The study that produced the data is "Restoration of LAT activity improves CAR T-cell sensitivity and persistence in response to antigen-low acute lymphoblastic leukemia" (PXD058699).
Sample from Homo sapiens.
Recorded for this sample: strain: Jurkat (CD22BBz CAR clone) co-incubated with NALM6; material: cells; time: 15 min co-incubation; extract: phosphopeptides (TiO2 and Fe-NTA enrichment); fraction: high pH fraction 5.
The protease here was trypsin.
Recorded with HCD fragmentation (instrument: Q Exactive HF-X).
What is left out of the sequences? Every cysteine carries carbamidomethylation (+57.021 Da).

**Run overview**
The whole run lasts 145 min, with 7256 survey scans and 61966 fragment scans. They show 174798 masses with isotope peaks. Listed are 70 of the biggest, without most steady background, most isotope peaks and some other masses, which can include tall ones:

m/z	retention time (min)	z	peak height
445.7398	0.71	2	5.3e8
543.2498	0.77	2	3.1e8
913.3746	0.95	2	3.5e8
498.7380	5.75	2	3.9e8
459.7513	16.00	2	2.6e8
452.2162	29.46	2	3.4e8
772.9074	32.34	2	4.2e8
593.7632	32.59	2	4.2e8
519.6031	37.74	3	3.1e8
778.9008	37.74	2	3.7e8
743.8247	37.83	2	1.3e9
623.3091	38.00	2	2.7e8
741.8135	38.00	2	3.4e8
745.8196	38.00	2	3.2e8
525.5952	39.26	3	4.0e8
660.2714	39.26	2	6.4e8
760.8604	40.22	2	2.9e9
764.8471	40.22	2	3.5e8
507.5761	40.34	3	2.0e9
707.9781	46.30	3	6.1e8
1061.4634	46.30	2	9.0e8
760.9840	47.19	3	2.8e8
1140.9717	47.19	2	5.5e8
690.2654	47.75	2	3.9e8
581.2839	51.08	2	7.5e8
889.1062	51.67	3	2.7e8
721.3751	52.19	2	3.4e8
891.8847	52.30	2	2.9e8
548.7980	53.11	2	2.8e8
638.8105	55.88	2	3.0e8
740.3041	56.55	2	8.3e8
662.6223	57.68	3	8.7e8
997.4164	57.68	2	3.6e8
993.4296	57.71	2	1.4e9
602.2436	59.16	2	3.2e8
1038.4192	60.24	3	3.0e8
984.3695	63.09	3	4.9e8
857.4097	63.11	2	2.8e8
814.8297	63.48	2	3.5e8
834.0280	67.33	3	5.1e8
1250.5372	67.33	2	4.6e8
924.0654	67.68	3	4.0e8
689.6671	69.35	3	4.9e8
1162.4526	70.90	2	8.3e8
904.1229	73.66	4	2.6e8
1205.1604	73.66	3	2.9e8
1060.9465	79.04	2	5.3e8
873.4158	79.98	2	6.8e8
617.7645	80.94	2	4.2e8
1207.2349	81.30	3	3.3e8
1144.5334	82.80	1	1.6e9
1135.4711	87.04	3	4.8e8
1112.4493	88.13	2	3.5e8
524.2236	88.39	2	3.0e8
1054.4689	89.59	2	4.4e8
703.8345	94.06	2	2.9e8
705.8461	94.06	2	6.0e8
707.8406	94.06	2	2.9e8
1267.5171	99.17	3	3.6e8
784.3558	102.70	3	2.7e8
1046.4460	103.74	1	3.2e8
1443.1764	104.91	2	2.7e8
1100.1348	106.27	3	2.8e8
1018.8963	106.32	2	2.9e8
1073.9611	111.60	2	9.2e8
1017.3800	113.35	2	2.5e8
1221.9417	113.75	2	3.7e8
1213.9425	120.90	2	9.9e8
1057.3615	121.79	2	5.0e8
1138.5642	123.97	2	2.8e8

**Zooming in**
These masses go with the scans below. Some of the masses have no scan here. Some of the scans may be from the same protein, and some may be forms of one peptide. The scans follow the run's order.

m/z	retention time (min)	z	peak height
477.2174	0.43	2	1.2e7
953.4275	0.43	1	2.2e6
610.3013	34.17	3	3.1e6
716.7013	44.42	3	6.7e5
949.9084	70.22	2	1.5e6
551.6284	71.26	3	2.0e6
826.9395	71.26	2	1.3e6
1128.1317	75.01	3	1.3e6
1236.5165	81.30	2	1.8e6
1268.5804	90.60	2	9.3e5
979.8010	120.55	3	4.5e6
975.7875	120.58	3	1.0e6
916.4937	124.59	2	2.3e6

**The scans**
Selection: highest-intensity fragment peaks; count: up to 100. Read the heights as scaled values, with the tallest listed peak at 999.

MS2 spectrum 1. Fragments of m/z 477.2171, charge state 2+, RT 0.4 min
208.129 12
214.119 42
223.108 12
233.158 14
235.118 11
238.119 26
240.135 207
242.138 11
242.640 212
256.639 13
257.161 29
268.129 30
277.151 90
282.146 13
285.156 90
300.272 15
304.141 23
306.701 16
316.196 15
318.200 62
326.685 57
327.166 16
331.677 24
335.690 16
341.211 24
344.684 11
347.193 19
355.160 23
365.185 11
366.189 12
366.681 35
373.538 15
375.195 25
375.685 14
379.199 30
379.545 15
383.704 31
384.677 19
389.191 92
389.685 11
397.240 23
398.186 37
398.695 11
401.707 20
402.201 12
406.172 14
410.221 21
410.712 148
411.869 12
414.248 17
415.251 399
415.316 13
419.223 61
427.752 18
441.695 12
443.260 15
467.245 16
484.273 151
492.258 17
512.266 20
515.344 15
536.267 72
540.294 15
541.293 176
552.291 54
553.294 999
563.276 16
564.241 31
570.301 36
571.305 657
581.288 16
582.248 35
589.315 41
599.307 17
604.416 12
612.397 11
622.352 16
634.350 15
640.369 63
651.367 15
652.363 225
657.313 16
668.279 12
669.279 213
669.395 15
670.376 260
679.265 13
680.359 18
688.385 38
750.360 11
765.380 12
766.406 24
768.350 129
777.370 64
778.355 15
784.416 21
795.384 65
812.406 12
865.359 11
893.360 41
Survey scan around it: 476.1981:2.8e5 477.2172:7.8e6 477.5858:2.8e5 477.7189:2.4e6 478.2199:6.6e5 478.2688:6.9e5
Assignment: ANVSS(+79.97)PHR(+6.02) (confidence 0.99)
From: Proteasome inhibitor PI31 subunit (PSMF1, Q92530)
Assignments: 242.640 -> y4-H3PO4²⁺; 257.161 -> a3; 268.129 -> b3-NH3; 285.156 -> b3; 318.200 -> y2; 335.690 -> y6-H3PO4²⁺; 355.160 -> b4-NH3; 384.677 -> y6²⁺; 397.240 -> y3-H2O; 415.251 -> y3; 441.695 -> y7²⁺; 484.273 -> y4-H3PO4; 564.241 -> y4-H2O; 571.305 -> y5-H3PO4; 582.248 -> y4; 669.279 -> y5; 670.376 -> y6-H3PO4; 768.350 -> y6; 784.416 -> y7-H3PO4; 865.359 -> y7-NH3

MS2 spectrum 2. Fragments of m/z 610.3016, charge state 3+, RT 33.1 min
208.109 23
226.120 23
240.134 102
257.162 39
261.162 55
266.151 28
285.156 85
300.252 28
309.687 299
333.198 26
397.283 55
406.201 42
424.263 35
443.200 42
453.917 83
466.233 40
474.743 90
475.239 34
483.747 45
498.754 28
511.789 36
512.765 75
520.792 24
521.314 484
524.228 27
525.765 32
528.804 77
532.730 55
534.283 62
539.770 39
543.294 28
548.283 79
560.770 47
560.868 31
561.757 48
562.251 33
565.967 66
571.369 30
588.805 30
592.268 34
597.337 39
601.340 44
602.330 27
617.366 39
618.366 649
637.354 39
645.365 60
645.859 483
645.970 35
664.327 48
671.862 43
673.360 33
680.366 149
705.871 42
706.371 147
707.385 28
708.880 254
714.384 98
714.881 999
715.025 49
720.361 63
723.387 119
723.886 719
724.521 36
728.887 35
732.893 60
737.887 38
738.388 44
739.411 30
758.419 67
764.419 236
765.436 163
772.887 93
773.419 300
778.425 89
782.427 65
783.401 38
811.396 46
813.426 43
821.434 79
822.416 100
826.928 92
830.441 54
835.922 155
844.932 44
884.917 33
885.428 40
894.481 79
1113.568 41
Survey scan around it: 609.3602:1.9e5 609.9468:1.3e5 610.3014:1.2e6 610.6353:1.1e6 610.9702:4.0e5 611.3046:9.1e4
Assignment: ANVSS(+79.97)PHR(+6.02)EFPPATAR(+6.02) (confidence 0.98)
From: Proteasome inhibitor PI31 subunit (PSMF1, Q92530)
Assignments: 257.162 -> a3; 261.162 -> y5²⁺; 266.151 -> internal PPA; 285.156 -> b3; 309.687 -> y6²⁺; 424.263 -> y4; 483.747 -> b9-H3PO4²⁺; 521.314 -> y5; 524.228 -> b9-NH3²⁺; 528.804 -> y9²⁺; 532.730 -> b9²⁺; 597.337 -> y10²⁺; 601.340 -> y6-NH3; 618.366 -> y6; 637.354 -> y11-NH3²⁺; 645.859 -> y11²⁺; 680.366 -> y12-H3PO4²⁺; 720.361 -> y12-H2O²⁺; 723.886 -> y13-H3PO4²⁺; 765.436 -> y7; 772.887 -> y13²⁺; 773.419 -> y14-H3PO4²⁺; 822.416 -> y14²⁺; 830.441 -> y15-H3PO4²⁺; 894.481 -> y8; 1113.568 -> b10-H3PO4

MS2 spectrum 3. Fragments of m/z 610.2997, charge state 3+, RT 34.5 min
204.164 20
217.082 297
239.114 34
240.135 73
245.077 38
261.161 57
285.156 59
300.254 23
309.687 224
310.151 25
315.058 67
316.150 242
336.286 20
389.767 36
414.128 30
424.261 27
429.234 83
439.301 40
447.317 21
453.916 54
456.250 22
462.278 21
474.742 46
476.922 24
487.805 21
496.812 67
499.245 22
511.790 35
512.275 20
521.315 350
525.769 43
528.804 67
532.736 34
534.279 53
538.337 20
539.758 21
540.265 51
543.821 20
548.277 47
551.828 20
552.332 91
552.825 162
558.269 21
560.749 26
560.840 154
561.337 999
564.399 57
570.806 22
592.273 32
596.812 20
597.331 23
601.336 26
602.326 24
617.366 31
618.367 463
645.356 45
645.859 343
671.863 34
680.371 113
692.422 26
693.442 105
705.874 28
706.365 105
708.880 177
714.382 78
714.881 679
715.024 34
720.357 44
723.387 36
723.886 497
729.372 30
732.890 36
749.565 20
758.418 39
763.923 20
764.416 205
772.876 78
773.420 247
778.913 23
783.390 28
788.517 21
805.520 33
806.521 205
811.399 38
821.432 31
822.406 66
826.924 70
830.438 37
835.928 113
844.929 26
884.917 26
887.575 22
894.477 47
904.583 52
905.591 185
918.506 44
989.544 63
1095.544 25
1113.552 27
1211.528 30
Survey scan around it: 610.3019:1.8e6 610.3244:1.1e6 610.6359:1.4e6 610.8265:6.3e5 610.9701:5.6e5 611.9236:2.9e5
The same precursor as scan 2. Recurring here: that scan's y6, y6²⁺, y8, y9²⁺, y10²⁺, y11²⁺, y13²⁺ and y14²⁺.
Assignment: ANVSS(+79.97)PHR(+6.02)EFPPATAR(+6.02) (confidence 0.98)
From: Proteasome inhibitor PI31 subunit (PSMF1, Q92530)
Assignments: 261.161 -> y5²⁺; 285.156 -> b3; 309.687 -> y6²⁺; 424.261 -> y4; 521.315 -> y5; 528.804 -> y9²⁺; 532.736 -> b9²⁺; 597.331 -> y10²⁺; 601.336 -> y6-NH3; 618.367 -> y6; 645.859 -> y11²⁺; 680.371 -> y12-H3PO4²⁺; 720.357 -> y12-H2O²⁺; 723.886 -> y13-H3PO4²⁺; 772.876 -> y13²⁺; 773.420 -> y14-H3PO4²⁺; 822.406 -> y14²⁺; 830.438 -> y15-H3PO4²⁺; 894.477 -> y8; 1113.552 -> b10-H3PO4; 1211.528 -> b10

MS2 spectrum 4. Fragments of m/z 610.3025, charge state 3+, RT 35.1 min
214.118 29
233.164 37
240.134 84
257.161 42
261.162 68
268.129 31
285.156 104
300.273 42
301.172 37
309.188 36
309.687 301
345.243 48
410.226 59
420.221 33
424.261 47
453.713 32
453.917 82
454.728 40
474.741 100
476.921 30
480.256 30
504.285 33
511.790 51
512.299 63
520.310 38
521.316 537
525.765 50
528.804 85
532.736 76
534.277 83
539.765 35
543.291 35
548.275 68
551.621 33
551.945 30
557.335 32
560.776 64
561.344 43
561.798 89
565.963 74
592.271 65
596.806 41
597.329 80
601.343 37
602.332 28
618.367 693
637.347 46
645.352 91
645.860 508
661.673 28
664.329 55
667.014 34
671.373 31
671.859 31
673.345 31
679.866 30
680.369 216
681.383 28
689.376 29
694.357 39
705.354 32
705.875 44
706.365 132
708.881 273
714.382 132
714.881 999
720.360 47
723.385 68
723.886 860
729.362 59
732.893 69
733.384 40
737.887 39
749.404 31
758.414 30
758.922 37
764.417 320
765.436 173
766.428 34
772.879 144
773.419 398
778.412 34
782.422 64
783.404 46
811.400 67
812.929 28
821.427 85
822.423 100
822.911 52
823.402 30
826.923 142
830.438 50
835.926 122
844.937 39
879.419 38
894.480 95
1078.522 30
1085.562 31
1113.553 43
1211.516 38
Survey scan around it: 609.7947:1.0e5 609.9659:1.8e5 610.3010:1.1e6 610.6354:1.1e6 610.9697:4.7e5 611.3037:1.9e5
The same precursor as scan 2, but 2 min later. The peaks in common include that scan's y6, y6²⁺, y7, y8, y9²⁺, y10²⁺, y11²⁺ and y13²⁺.
Assignment: ANVSS(+79.97)PHR(+6.02)EFPPATAR(+6.02) (confidence 0.98)
From: Proteasome inhibitor PI31 subunit (PSMF1, Q92530)
Assignments: 214.118 -> internal NV; 257.161 -> a3; 261.162 -> y5²⁺; 268.129 -> b3-NH3; 285.156 -> b3; 301.172 -> y6-NH3²⁺; 309.687 -> y6²⁺; 424.261 -> y4; 504.285 -> y5-NH3; 521.316 -> y5; 528.804 -> y9²⁺; 532.736 -> b9²⁺; 597.329 -> y10²⁺; 601.343 -> y6-NH3; 618.367 -> y6; 637.347 -> y11-NH3²⁺; 645.860 -> y11²⁺; 680.369 -> y12-H3PO4²⁺; 720.360 -> y12-H2O²⁺; 723.886 -> y13-H3PO4²⁺; 729.362 -> y12²⁺; 765.436 -> y7; 772.879 -> y13²⁺; 773.419 -> y14-H3PO4²⁺; 830.438 -> y15-H3PO4²⁺; 894.480 -> y8; 1113.553 -> b10-H3PO4

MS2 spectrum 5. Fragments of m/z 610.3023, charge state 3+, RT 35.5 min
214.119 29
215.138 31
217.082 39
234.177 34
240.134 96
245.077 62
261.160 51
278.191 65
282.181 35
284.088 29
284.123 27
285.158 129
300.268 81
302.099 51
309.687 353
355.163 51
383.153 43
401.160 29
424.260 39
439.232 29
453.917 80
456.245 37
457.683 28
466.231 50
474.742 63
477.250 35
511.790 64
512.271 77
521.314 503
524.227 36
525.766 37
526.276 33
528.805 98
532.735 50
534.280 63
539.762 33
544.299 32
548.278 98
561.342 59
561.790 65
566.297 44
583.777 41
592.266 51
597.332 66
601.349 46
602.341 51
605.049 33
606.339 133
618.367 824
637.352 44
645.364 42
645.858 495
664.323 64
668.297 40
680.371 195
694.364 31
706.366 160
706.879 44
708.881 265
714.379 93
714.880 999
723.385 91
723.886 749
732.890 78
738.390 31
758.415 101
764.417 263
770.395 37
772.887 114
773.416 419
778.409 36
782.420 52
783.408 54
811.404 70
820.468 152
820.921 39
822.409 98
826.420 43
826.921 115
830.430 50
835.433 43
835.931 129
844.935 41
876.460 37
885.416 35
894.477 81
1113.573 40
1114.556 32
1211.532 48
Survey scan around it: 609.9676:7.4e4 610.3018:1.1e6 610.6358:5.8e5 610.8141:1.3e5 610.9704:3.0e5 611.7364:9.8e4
The same precursor as scan 4 and at about the same time. The peaks in common include that scan's y5, y5²⁺, y6, y6²⁺, y8, y9²⁺, y10²⁺ and y11²⁺.
Assignment: ANVSS(+79.97)PHR(+6.02)EFPPATAR(+6.02) (confidence 0.99)
From: Proteasome inhibitor PI31 subunit (PSMF1, Q92530)
Assignments: 214.119 -> internal NV; 261.160 -> y5²⁺; 285.158 -> b3; 309.687 -> y6²⁺; 355.163 -> b4-NH3; 424.260 -> y4; 439.232 -> y8-NH3²⁺; 521.314 -> y5; 524.227 -> b9-NH3²⁺; 528.805 -> y9²⁺; 532.735 -> b9²⁺; 597.332 -> y10²⁺; 618.367 -> y6; 637.352 -> y11-NH3²⁺; 645.858 -> y11²⁺; 680.371 -> y12-H3PO4²⁺; 723.886 -> y13-H3PO4²⁺; 773.416 -> y14-H3PO4²⁺; 822.409 -> y14²⁺; 876.460 -> y8-H2O; 894.477 -> y8; 1211.532 -> b10

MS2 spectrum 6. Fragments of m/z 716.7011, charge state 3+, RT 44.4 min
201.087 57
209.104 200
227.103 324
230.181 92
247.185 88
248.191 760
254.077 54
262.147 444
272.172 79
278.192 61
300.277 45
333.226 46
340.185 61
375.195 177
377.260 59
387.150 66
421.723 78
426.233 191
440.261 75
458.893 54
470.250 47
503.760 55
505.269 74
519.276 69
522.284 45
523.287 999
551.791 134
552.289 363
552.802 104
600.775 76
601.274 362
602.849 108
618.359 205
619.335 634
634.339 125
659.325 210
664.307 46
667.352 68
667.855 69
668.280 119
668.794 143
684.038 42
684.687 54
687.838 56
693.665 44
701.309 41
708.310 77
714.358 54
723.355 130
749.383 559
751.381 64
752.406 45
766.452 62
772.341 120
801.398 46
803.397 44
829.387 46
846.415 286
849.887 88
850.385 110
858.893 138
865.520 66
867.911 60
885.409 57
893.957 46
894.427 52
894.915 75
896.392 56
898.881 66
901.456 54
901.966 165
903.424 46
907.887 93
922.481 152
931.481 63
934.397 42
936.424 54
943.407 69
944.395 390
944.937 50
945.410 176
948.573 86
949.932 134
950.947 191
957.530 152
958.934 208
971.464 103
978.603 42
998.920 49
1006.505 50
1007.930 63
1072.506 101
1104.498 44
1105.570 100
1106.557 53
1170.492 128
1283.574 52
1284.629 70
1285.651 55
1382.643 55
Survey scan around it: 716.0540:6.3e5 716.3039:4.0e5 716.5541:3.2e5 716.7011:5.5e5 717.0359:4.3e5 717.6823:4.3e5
Assignment: R(+6.02)GS(+79.97)LSNAGDPEIVK(+4.03)SPSDPK(+4.03) (confidence 0.60); alternatively R(+6.02)GSLS(+79.97)NAGDPEIVK(+4.03)SPSDPK(+4.03) (confidence 0.40)
The site of the modification is ambiguous.
From: Nardilysin (NRDC, O43847)
Assignments (first sequence): 230.181 -> y2-H2O; 248.191 -> y2; 340.185 -> internal PEI; 387.150 -> b3; 602.849 -> y11²⁺; 634.339 -> y6; 684.038 -> precursor-H3PO4³⁺; 701.309 -> b6; 749.383 -> b14-NH3²⁺; 752.406 -> b15-H3PO4²⁺; 766.452 -> y7; 772.341 -> b7; 801.398 -> b15²⁺; 846.415 -> b9-H3PO4; 865.520 -> y8; 901.966 -> b18-H3PO4²⁺; 944.395 -> b9; 950.947 -> b18²⁺; 978.603 -> y9; 1072.506 -> b11-H3PO4; 1170.492 -> b11; 1283.574 -> b12; 1382.643 -> b13

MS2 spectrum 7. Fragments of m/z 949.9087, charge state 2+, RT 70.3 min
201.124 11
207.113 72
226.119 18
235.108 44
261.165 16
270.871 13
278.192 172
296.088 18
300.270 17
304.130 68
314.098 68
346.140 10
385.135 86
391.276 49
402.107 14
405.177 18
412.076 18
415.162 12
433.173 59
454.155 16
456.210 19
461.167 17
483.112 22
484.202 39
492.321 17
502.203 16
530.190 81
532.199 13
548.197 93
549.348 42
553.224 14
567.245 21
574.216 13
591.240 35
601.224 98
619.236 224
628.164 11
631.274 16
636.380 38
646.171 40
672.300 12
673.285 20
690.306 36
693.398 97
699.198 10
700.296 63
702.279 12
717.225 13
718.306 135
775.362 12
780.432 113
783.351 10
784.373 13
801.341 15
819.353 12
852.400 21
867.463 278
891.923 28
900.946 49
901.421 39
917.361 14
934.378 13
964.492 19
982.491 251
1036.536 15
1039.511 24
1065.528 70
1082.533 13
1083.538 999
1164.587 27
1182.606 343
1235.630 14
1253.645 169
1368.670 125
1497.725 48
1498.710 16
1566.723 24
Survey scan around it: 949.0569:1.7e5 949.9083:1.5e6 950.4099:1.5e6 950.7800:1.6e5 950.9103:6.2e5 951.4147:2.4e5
Assignment: SFS(+79.97)EDAVTDSSGSGTLPR(+6.02) (confidence 0.98)
From: Inverted formin-2 (INF2, Q27J81)
Assignments: 201.124 -> internal VT; 207.113 -> a2; 235.108 -> b2; 261.165 -> y2-NH3; 278.192 -> y2; 304.130 -> b3-H3PO4; 391.276 -> y3; 402.107 -> b3; 412.076 -> internal S(+79.97)ED; 433.173 -> b4-H3PO4; 483.112 -> internal S(+79.97)EDA; 492.321 -> y4; 548.197 -> b5-H3PO4; 549.348 -> y5; 619.236 -> b6-H3PO4; 628.164 -> b5-H2O; 636.380 -> y6; 646.171 -> b5; 693.398 -> y7; 699.198 -> b6-H2O; 718.306 -> b7-H3PO4; 780.432 -> y8; 819.353 -> b8-H3PO4; 867.463 -> y9; 934.378 -> b9-H3PO4; 982.491 -> y10; 1065.528 -> y11-H2O; 1083.538 -> y11; 1164.587 -> y12-H2O; 1182.606 -> y12; 1235.630 -> y13-H2O; 1253.645 -> y13; 1368.670 -> y14; 1497.725 -> y15; 1566.723 -> y16-H3PO4

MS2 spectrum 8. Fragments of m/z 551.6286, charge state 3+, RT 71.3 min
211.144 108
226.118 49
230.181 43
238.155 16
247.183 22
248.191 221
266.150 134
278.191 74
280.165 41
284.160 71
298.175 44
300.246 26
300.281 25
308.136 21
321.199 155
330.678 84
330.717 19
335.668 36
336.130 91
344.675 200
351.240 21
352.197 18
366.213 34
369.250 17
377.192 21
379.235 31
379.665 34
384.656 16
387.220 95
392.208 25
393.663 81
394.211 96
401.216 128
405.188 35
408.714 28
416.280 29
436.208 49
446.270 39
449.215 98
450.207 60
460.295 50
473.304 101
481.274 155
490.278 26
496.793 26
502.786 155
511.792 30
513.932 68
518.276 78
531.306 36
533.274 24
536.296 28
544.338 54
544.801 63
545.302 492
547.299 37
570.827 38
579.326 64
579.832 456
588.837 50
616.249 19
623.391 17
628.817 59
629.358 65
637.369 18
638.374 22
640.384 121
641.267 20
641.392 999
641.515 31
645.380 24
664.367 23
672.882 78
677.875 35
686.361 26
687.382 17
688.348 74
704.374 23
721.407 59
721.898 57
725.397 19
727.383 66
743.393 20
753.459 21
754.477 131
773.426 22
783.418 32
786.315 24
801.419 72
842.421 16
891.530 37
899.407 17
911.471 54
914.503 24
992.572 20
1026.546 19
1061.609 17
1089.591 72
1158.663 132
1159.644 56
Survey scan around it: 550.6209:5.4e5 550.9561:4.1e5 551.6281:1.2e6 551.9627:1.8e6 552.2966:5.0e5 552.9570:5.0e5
Assignment: LPSVPS(+79.97)THLPAGPAPK(+4.03) (confidence 0.98)
From: Charged multivesicular body protein 4a (CHMP4A, Q9BY43)
Assignments: 211.144 -> b2; 226.118 -> internal PAG; 230.181 -> y2-H2O; 248.191 -> y2; 266.150 -> internal PAP; 280.165 -> b3-H2O; 284.160 -> internal PSV; 298.175 -> b3; 321.199 -> y7²⁺; 352.197 -> internal THL; 379.235 -> b4-H2O; 394.211 -> internal PAGPA; 401.216 -> b8-H3PO4²⁺; 416.280 -> y4; 446.270 -> y9²⁺; 450.207 -> b8²⁺; 473.304 -> y5; 496.793 -> y10²⁺; 513.932 -> y15³⁺; 531.306 -> y11-H3PO4²⁺; 544.338 -> y6; 579.832 -> y12-H3PO4²⁺; 616.249 -> internal PS(+79.97)THL; 628.817 -> y12²⁺; 629.358 -> y13-H3PO4²⁺; 641.392 -> y7; 664.367 -> b7-H3PO4; 672.882 -> y14-H3PO4²⁺; 721.407 -> y15-H3PO4²⁺; 754.477 -> y8; 801.419 -> b8-H3PO4; 891.530 -> y9; 899.407 -> b8; 914.503 -> b9-H3PO4; 992.572 -> y10; 1061.609 -> y11-H3PO4; 1158.663 -> y12-H3PO4

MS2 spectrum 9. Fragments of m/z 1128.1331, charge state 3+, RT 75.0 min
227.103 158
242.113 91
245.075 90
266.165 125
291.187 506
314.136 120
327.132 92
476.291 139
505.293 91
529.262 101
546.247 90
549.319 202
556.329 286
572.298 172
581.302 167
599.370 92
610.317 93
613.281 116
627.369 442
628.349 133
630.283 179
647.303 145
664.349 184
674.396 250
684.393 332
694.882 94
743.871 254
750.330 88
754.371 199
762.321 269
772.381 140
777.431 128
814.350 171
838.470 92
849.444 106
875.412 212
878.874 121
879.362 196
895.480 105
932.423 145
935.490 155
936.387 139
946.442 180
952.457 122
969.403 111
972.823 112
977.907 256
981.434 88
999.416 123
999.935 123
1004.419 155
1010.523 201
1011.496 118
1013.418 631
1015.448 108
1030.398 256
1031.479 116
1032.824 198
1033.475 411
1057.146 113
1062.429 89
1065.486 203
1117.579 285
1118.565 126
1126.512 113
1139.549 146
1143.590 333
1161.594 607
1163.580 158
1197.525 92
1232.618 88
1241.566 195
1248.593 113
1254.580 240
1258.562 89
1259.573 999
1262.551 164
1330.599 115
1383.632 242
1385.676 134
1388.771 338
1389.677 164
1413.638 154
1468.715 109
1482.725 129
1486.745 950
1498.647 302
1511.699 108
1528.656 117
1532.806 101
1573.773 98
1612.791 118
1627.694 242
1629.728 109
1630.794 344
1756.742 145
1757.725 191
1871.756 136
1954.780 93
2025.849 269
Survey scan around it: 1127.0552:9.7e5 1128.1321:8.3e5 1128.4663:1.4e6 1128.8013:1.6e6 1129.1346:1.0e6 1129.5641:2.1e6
Assignment: GAR(+6.02)PPAAGPGGDEDEDEEDT(+79.97)APESALDTS(+79.97)LDK(+4.03) (confidence 0.95)
From: Inverted formin-2 (INF2, Q27J81)
Assignments: 227.103 -> internal PE; 245.075 -> internal DE; 266.165 -> y2; 291.187 -> b3; 314.136 -> internal PES; 327.132 -> internal PGGD; 546.247 -> y4; 549.319 -> y5-H3PO4; 556.329 -> b6; 581.302 -> y11-H3PO4²⁺; 599.370 -> a7; 613.281 -> internal PESALD; 627.369 -> b7; 630.283 -> y11²⁺; 647.303 -> y5; 664.349 -> y6-H3PO4; 684.393 -> b8; 762.321 -> y6; 777.431 -> y7-H3PO4; 814.350 -> b17²⁺; 838.470 -> b10; 875.412 -> y7; 878.874 -> b18²⁺; 895.480 -> b11; 935.490 -> y9-H3PO4; 936.387 -> b19²⁺; 946.442 -> y8; 977.907 -> b20-H3PO4²⁺; 1010.523 -> b12; 1013.418 -> b21-H3PO4²⁺; 1015.448 -> y9-H2O; 1033.475 -> y9; 1062.429 -> b21²⁺; 1139.549 -> b13; 1161.594 -> y11-H3PO4; 1232.618 -> y12-H3PO4; 1241.566 -> y11-H2O; 1254.580 -> b14; 1259.573 -> y11; 1330.599 -> y12; 1383.632 -> b15; 1413.638 -> y13-H3PO4; 1498.647 -> b16; 1528.656 -> y14-H3PO4; 1627.694 -> b17; 1756.742 -> b18; 1871.756 -> b19; 1954.780 -> b20-H3PO4; 2025.849 -> b21-H3PO4

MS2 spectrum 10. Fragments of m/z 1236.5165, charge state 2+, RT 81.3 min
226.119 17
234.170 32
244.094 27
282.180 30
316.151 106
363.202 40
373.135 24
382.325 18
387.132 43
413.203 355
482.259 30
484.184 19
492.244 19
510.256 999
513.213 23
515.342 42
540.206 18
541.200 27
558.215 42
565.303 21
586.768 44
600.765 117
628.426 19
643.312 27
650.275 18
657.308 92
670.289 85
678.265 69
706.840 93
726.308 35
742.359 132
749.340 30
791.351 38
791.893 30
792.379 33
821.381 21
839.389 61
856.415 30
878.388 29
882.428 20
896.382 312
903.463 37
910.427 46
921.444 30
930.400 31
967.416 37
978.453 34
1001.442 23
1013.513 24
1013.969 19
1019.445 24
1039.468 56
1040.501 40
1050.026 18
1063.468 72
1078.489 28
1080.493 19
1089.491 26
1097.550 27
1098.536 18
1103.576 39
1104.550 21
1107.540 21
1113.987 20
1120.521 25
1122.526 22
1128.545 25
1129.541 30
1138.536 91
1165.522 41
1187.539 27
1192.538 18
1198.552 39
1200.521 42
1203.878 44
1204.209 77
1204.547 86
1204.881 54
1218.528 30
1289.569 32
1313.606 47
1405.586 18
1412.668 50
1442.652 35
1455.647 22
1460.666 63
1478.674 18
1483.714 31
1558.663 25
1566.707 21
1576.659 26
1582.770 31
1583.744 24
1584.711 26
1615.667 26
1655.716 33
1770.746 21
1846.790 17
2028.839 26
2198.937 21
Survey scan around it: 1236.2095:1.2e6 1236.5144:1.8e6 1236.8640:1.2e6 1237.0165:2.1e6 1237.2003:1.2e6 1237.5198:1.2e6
Assignment: DGAEGQPALAETS(+79.97)PTAPECPPPAE (confidence 0.85); alternatively DGAEGQPALAET(+79.97)SPTAPECPPPAE (confidence 0.10)
The site of the modification is ambiguous.
From: Zinc finger and BTB domain-containing protein 17 (ZBTB17, Q13105)
Assignments (first sequence): 226.119 -> internal QP; 244.094 -> b3; 282.180 -> internal PAL; 316.151 -> y3; 363.202 -> internal PPPA; 373.135 -> b4; 387.132 -> internal PEC; 413.203 -> y4; 482.259 -> internal PALAE; 484.184 -> internal PECP; 492.244 -> y5-H2O; 510.256 -> y5; 540.206 -> b6-H2O; 558.215 -> b6; 670.289 -> y6; 726.308 -> b8; 821.381 -> b9-H2O; 839.389 -> b9; 882.428 -> a10; 896.382 -> y8; 910.427 -> b10; 967.416 -> y9; 1039.468 -> b11; 1165.522 -> y11; 1187.539 -> precursor-H3PO4²⁺; 1478.674 -> b16-H3PO4; 1576.659 -> b16

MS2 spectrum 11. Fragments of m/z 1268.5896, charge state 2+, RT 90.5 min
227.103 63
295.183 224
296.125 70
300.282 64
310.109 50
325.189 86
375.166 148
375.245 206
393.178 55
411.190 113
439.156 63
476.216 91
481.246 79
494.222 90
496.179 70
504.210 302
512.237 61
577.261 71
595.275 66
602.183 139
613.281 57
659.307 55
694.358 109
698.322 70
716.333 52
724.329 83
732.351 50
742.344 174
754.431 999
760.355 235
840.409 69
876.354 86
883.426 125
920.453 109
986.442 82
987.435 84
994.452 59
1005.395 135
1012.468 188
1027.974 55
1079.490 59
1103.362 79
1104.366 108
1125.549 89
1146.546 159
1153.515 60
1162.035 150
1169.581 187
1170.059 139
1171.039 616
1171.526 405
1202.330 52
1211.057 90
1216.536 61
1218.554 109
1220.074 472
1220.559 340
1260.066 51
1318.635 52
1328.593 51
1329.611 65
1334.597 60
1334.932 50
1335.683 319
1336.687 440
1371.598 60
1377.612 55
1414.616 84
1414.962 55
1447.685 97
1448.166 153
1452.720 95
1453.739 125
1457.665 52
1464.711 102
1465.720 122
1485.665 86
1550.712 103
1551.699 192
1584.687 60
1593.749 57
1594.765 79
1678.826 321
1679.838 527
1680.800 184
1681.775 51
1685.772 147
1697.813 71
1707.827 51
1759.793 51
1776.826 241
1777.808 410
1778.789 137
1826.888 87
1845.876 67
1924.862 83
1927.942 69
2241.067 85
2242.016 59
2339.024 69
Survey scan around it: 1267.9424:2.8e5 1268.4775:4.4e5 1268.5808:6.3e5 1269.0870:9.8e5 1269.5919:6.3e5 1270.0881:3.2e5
Assignment: TPPDTTFPEPTCLSAS(+79.97)PPNAPPR(+6.02) (confidence 0.65); alternatively TPPDTTFPEPTCLS(+79.97)ASPPNAPPR(+6.02) (confidence 0.15)
The site of the modification is ambiguous.
From: Rho GTPase-activating protein 10 (ARHGAP10, A1A4S6), if the peptide is right
Assignments (first sequence): 375.245 -> y3; 393.178 -> b4-H2O; 411.190 -> b4; 439.156 -> internal LSAS(+79.97); 494.222 -> b5-H2O; 512.237 -> b5; 595.275 -> b6-H2O; 613.281 -> b6; 659.307 -> internal PPDTTF; 698.322 -> internal PEPTCL; 742.344 -> b7-H2O; 754.431 -> y7; 760.355 -> b7; 986.442 -> b9; 1079.490 -> y10; 1260.066 -> precursor-NH3²⁺; 1334.597 -> y12-H2O; 1452.720 -> y14-H3PO4; 1457.665 -> b13; 1550.712 -> y14; 1678.826 -> y16-H3PO4; 1679.838 -> y16-H3PO4 M+1; 1759.793 -> y16-NH3; 1776.826 -> y16; 2339.024 -> b22-NH3

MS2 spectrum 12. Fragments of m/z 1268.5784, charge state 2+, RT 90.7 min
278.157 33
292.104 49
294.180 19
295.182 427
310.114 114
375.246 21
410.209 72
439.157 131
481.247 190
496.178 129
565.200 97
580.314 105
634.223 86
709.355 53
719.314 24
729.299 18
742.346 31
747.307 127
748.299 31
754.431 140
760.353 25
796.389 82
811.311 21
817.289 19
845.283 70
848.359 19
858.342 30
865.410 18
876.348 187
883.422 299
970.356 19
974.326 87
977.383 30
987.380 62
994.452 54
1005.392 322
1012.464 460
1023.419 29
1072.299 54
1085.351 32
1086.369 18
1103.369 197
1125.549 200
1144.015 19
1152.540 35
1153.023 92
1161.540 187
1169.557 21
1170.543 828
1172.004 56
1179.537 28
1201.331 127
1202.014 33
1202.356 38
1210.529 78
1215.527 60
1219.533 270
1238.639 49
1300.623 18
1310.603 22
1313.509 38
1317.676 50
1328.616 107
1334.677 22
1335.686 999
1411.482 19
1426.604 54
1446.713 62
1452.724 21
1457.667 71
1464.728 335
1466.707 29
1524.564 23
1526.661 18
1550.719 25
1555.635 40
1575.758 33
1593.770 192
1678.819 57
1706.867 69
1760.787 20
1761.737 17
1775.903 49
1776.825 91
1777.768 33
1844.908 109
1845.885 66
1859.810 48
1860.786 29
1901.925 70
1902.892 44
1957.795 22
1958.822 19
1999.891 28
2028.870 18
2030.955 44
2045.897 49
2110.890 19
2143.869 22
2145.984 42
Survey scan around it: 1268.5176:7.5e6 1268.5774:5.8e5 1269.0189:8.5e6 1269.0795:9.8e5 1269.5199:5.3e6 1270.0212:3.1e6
Assignment: TPPDTTFPEPTCLSAS(+79.97)PPNAPPR(+6.02) (confidence 0.35); alternatively TPPDTTFPEPTCLS(+79.97)ASPPNAPPR(+6.02) (confidence 0.05)
The site of the modification is ambiguous.
From: Rho GTPase-activating protein 10 (ARHGAP10, A1A4S6), if the peptide is right
Assignments (first sequence): 375.246 -> y3; 742.346 -> b7-H2O; 754.431 -> y7; 760.353 -> b7; 1457.667 -> b13; 1550.719 -> y14; 1776.825 -> y16; 1958.822 -> b18-H2O

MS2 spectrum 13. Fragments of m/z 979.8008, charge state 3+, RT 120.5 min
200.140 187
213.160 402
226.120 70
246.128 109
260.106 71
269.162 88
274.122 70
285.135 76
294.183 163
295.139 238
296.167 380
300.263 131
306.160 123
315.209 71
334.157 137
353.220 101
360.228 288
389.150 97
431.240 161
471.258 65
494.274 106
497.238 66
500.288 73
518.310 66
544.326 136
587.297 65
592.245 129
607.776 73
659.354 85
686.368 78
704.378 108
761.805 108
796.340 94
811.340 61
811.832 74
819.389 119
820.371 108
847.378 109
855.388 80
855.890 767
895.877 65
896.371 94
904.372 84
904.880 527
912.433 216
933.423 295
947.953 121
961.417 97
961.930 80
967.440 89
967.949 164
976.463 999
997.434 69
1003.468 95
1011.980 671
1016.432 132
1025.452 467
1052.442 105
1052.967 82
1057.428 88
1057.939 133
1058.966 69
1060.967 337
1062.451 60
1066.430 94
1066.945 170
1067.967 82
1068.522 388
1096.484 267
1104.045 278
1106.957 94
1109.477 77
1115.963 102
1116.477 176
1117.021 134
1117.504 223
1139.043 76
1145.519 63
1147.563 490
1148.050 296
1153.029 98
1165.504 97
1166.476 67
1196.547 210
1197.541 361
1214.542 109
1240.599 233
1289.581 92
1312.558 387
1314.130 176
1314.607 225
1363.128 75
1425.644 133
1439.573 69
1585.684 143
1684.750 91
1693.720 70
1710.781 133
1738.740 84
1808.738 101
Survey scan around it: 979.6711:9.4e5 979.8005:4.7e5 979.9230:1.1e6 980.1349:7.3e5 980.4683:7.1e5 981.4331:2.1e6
Assignment: VIFWSALAGAIPLNGDS(+79.97)EEEANR(+6.02)DDR(+6.02) (confidence 0.99)
From: Large subunit GTPase 1 homolog (LSG1, Q9H089)
Assignments: 213.160 -> b2; 296.167 -> y2; 306.160 -> internal FW-CO; 334.157 -> internal FW; 360.228 -> b3; 497.238 -> internal PLNGD; 607.776 -> y10-H3PO4²⁺; 686.368 -> b6-H2O; 704.378 -> b6; 855.890 -> y15-H3PO4²⁺; 895.877 -> y15-H2O²⁺; 896.371 -> y15-NH3²⁺; 904.880 -> y15²⁺; 912.433 -> y16-H3PO4²⁺; 947.953 -> y17-H3PO4²⁺; 961.417 -> y16²⁺; 976.463 -> y18-H3PO4²⁺; 1011.980 -> y19-H3PO4²⁺; 1016.432 -> y18-H2O²⁺; 1025.452 -> y18²⁺; 1052.442 -> y19-NH3²⁺; 1060.967 -> y19²⁺; 1068.522 -> y20-H3PO4²⁺; 1104.045 -> y21-H3PO4²⁺; 1117.504 -> y20²⁺; 1145.519 -> y9; 1147.563 -> y22-H3PO4²⁺; 1153.029 -> y21²⁺; 1196.547 -> y22²⁺; 1214.542 -> y10-H3PO4; 1240.599 -> y23-H3PO4²⁺; 1289.581 -> y23²⁺; 1314.130 -> y24-H3PO4²⁺; 1363.128 -> y24²⁺; 1710.781 -> y15-H3PO4; 1808.738 -> y15

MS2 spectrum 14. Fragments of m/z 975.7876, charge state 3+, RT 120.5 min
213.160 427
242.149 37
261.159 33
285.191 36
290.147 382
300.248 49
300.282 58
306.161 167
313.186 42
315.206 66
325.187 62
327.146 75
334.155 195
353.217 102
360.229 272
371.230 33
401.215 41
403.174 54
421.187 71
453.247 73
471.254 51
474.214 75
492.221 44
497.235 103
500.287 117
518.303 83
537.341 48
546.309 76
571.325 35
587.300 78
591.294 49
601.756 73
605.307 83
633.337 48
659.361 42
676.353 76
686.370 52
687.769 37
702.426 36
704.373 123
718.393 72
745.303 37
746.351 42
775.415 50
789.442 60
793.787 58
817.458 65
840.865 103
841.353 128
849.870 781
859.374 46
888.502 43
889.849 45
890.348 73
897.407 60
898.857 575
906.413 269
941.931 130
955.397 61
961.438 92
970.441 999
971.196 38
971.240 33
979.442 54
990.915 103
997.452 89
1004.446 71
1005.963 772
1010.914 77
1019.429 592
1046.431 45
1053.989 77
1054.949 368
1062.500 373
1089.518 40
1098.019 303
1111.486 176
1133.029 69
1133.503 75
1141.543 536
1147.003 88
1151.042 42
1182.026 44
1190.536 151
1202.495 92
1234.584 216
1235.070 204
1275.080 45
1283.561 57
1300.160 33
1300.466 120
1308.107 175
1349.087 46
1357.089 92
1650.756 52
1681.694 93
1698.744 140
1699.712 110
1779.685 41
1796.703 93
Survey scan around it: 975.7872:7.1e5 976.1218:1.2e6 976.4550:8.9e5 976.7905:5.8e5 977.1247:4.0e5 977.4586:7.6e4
Against scan 13, the neutral mass is about 12.04 Da lighter. Shared peaks include scan 13's b2, b3 and b6. Moved by the same mass, divided by the ion's charge: scan 13's y15 to 1796.703, y15²⁺ to 898.857, y16²⁺ to 955.397, y18²⁺ to 1019.429, y19²⁺ to 1054.949.
Assignment: VIFWSALAGAIPLNGDS(+79.97)EEEANRDDR (confidence 0.99)
From: Large subunit GTPase 1 homolog (LSG1, Q9H089)
Assignments: 213.160 -> b2; 242.149 -> internal LAG; 261.159 -> internal IF; 290.147 -> y2; 306.161 -> internal FW-CO; 313.186 -> internal ALAG; 325.187 -> internal PLN; 334.155 -> internal FW; 360.229 -> b3; 403.174 -> internal FWS-H2O; 421.187 -> internal FWS; 492.221 -> internal FWSA; 497.235 -> internal PLNGD; 546.309 -> b4; 601.756 -> y10-H3PO4²⁺; 633.337 -> b5; 686.370 -> b6-H2O; 687.769 -> y12-H3PO4²⁺; 704.373 -> b6; 746.351 -> y6; 793.787 -> y13²⁺; 817.458 -> b7; 849.870 -> y15-H3PO4²⁺; 888.502 -> b8; 889.849 -> y15-H2O²⁺; 890.348 -> y15-NH3²⁺; 898.857 -> y15²⁺; 906.413 -> y16-H3PO4²⁺; 941.931 -> y17-H3PO4²⁺; 955.397 -> y16²⁺; 970.441 -> y18-H3PO4²⁺; 990.915 -> y17²⁺; 1004.446 -> y8; 1005.963 -> y19-H3PO4²⁺; 1010.914 -> y18-NH3²⁺; 1019.429 -> y18²⁺; 1046.431 -> y19-NH3²⁺; 1054.949 -> y19²⁺; 1062.500 -> y20-H3PO4²⁺; 1098.019 -> y21-H3PO4²⁺; 1111.486 -> y20²⁺; 1141.543 -> y22-H3PO4²⁺; 1147.003 -> y21²⁺; 1182.026 -> y22-NH3²⁺; 1190.536 -> y22²⁺; 1202.495 -> y10-H3PO4; 1234.584 -> y23-H3PO4²⁺; 1283.561 -> y23²⁺; 1300.466 -> y10; 1308.107 -> y24-H3PO4²⁺; 1357.089 -> y24²⁺; 1698.744 -> y15-H3PO4; 1779.685 -> y15-NH3; 1796.703 -> y15

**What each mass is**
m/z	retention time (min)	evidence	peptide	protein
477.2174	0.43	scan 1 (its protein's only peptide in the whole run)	ANVSS(+79.97)PHR(+6.02)	PSMF1 (rests on one peptide)
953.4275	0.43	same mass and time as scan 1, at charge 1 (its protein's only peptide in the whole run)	ANVSS(+79.97)PHR(+6.02)	PSMF1 (rests on one peptide)
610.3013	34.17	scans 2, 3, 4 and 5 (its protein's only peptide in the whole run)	ANVSS(+79.97)PHR(+6.02)EFPPATAR(+6.02)	PSMF1 (rests on one peptide)
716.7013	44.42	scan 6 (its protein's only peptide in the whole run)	R(+6.02)GS(+79.97)LSNAGDPEIVK(+4.03)SPSDPK(+4.03) (site uncertain)	NRDC (rests on one peptide)
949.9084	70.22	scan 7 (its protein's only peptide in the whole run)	SFS(+79.97)EDAVTDSSGSGTLPR(+6.02)	INF2 (rests on one peptide)
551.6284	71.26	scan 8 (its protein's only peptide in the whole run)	LPSVPS(+79.97)THLPAGPAPK(+4.03)	CHMP4A (rests on one peptide)
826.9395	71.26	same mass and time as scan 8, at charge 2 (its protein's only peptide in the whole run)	LPSVPS(+79.97)THLPAGPAPK(+4.03)	CHMP4A (rests on one peptide)
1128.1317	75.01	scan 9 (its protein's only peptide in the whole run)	GAR(+6.02)PPAAGPGGDEDEDEEDT(+79.97)APESALDTS(+79.97)LDK(+4.03)	INF2 (rests on one peptide)
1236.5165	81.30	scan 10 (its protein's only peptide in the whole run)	DGAEGQPALAETS(+79.97)PTAPECPPPAE (site uncertain)	ZBTB17 (rests on one peptide)
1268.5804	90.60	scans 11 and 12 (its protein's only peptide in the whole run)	TPPDTTFPEPTCLSAS(+79.97)PPNAPPR(+6.02) (uncertain)	ARHGAP10, if the peptide is right (rests on one peptide)
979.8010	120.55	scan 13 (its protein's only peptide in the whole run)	VIFWSALAGAIPLNGDS(+79.97)EEEANR(+6.02)DDR(+6.02)	LSG1 (rests on one peptide)
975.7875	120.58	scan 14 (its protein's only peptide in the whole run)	VIFWSALAGAIPLNGDS(+79.97)EEEANRDDR	LSG1 (rests on one peptide)
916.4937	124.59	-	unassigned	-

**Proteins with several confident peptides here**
- Scans 1, 2, 3, 4 and 5: 2 peptides of Proteasome inhibitor PI31 subunit (PSMF1, Q92530). These scans cover residues 149-164 of its 271 residues.
- Scans 7 and 9: 2 peptides of Inverted formin-2 (INF2, Q27J81). These scans cover residues 1160-1209 of its 1249 residues.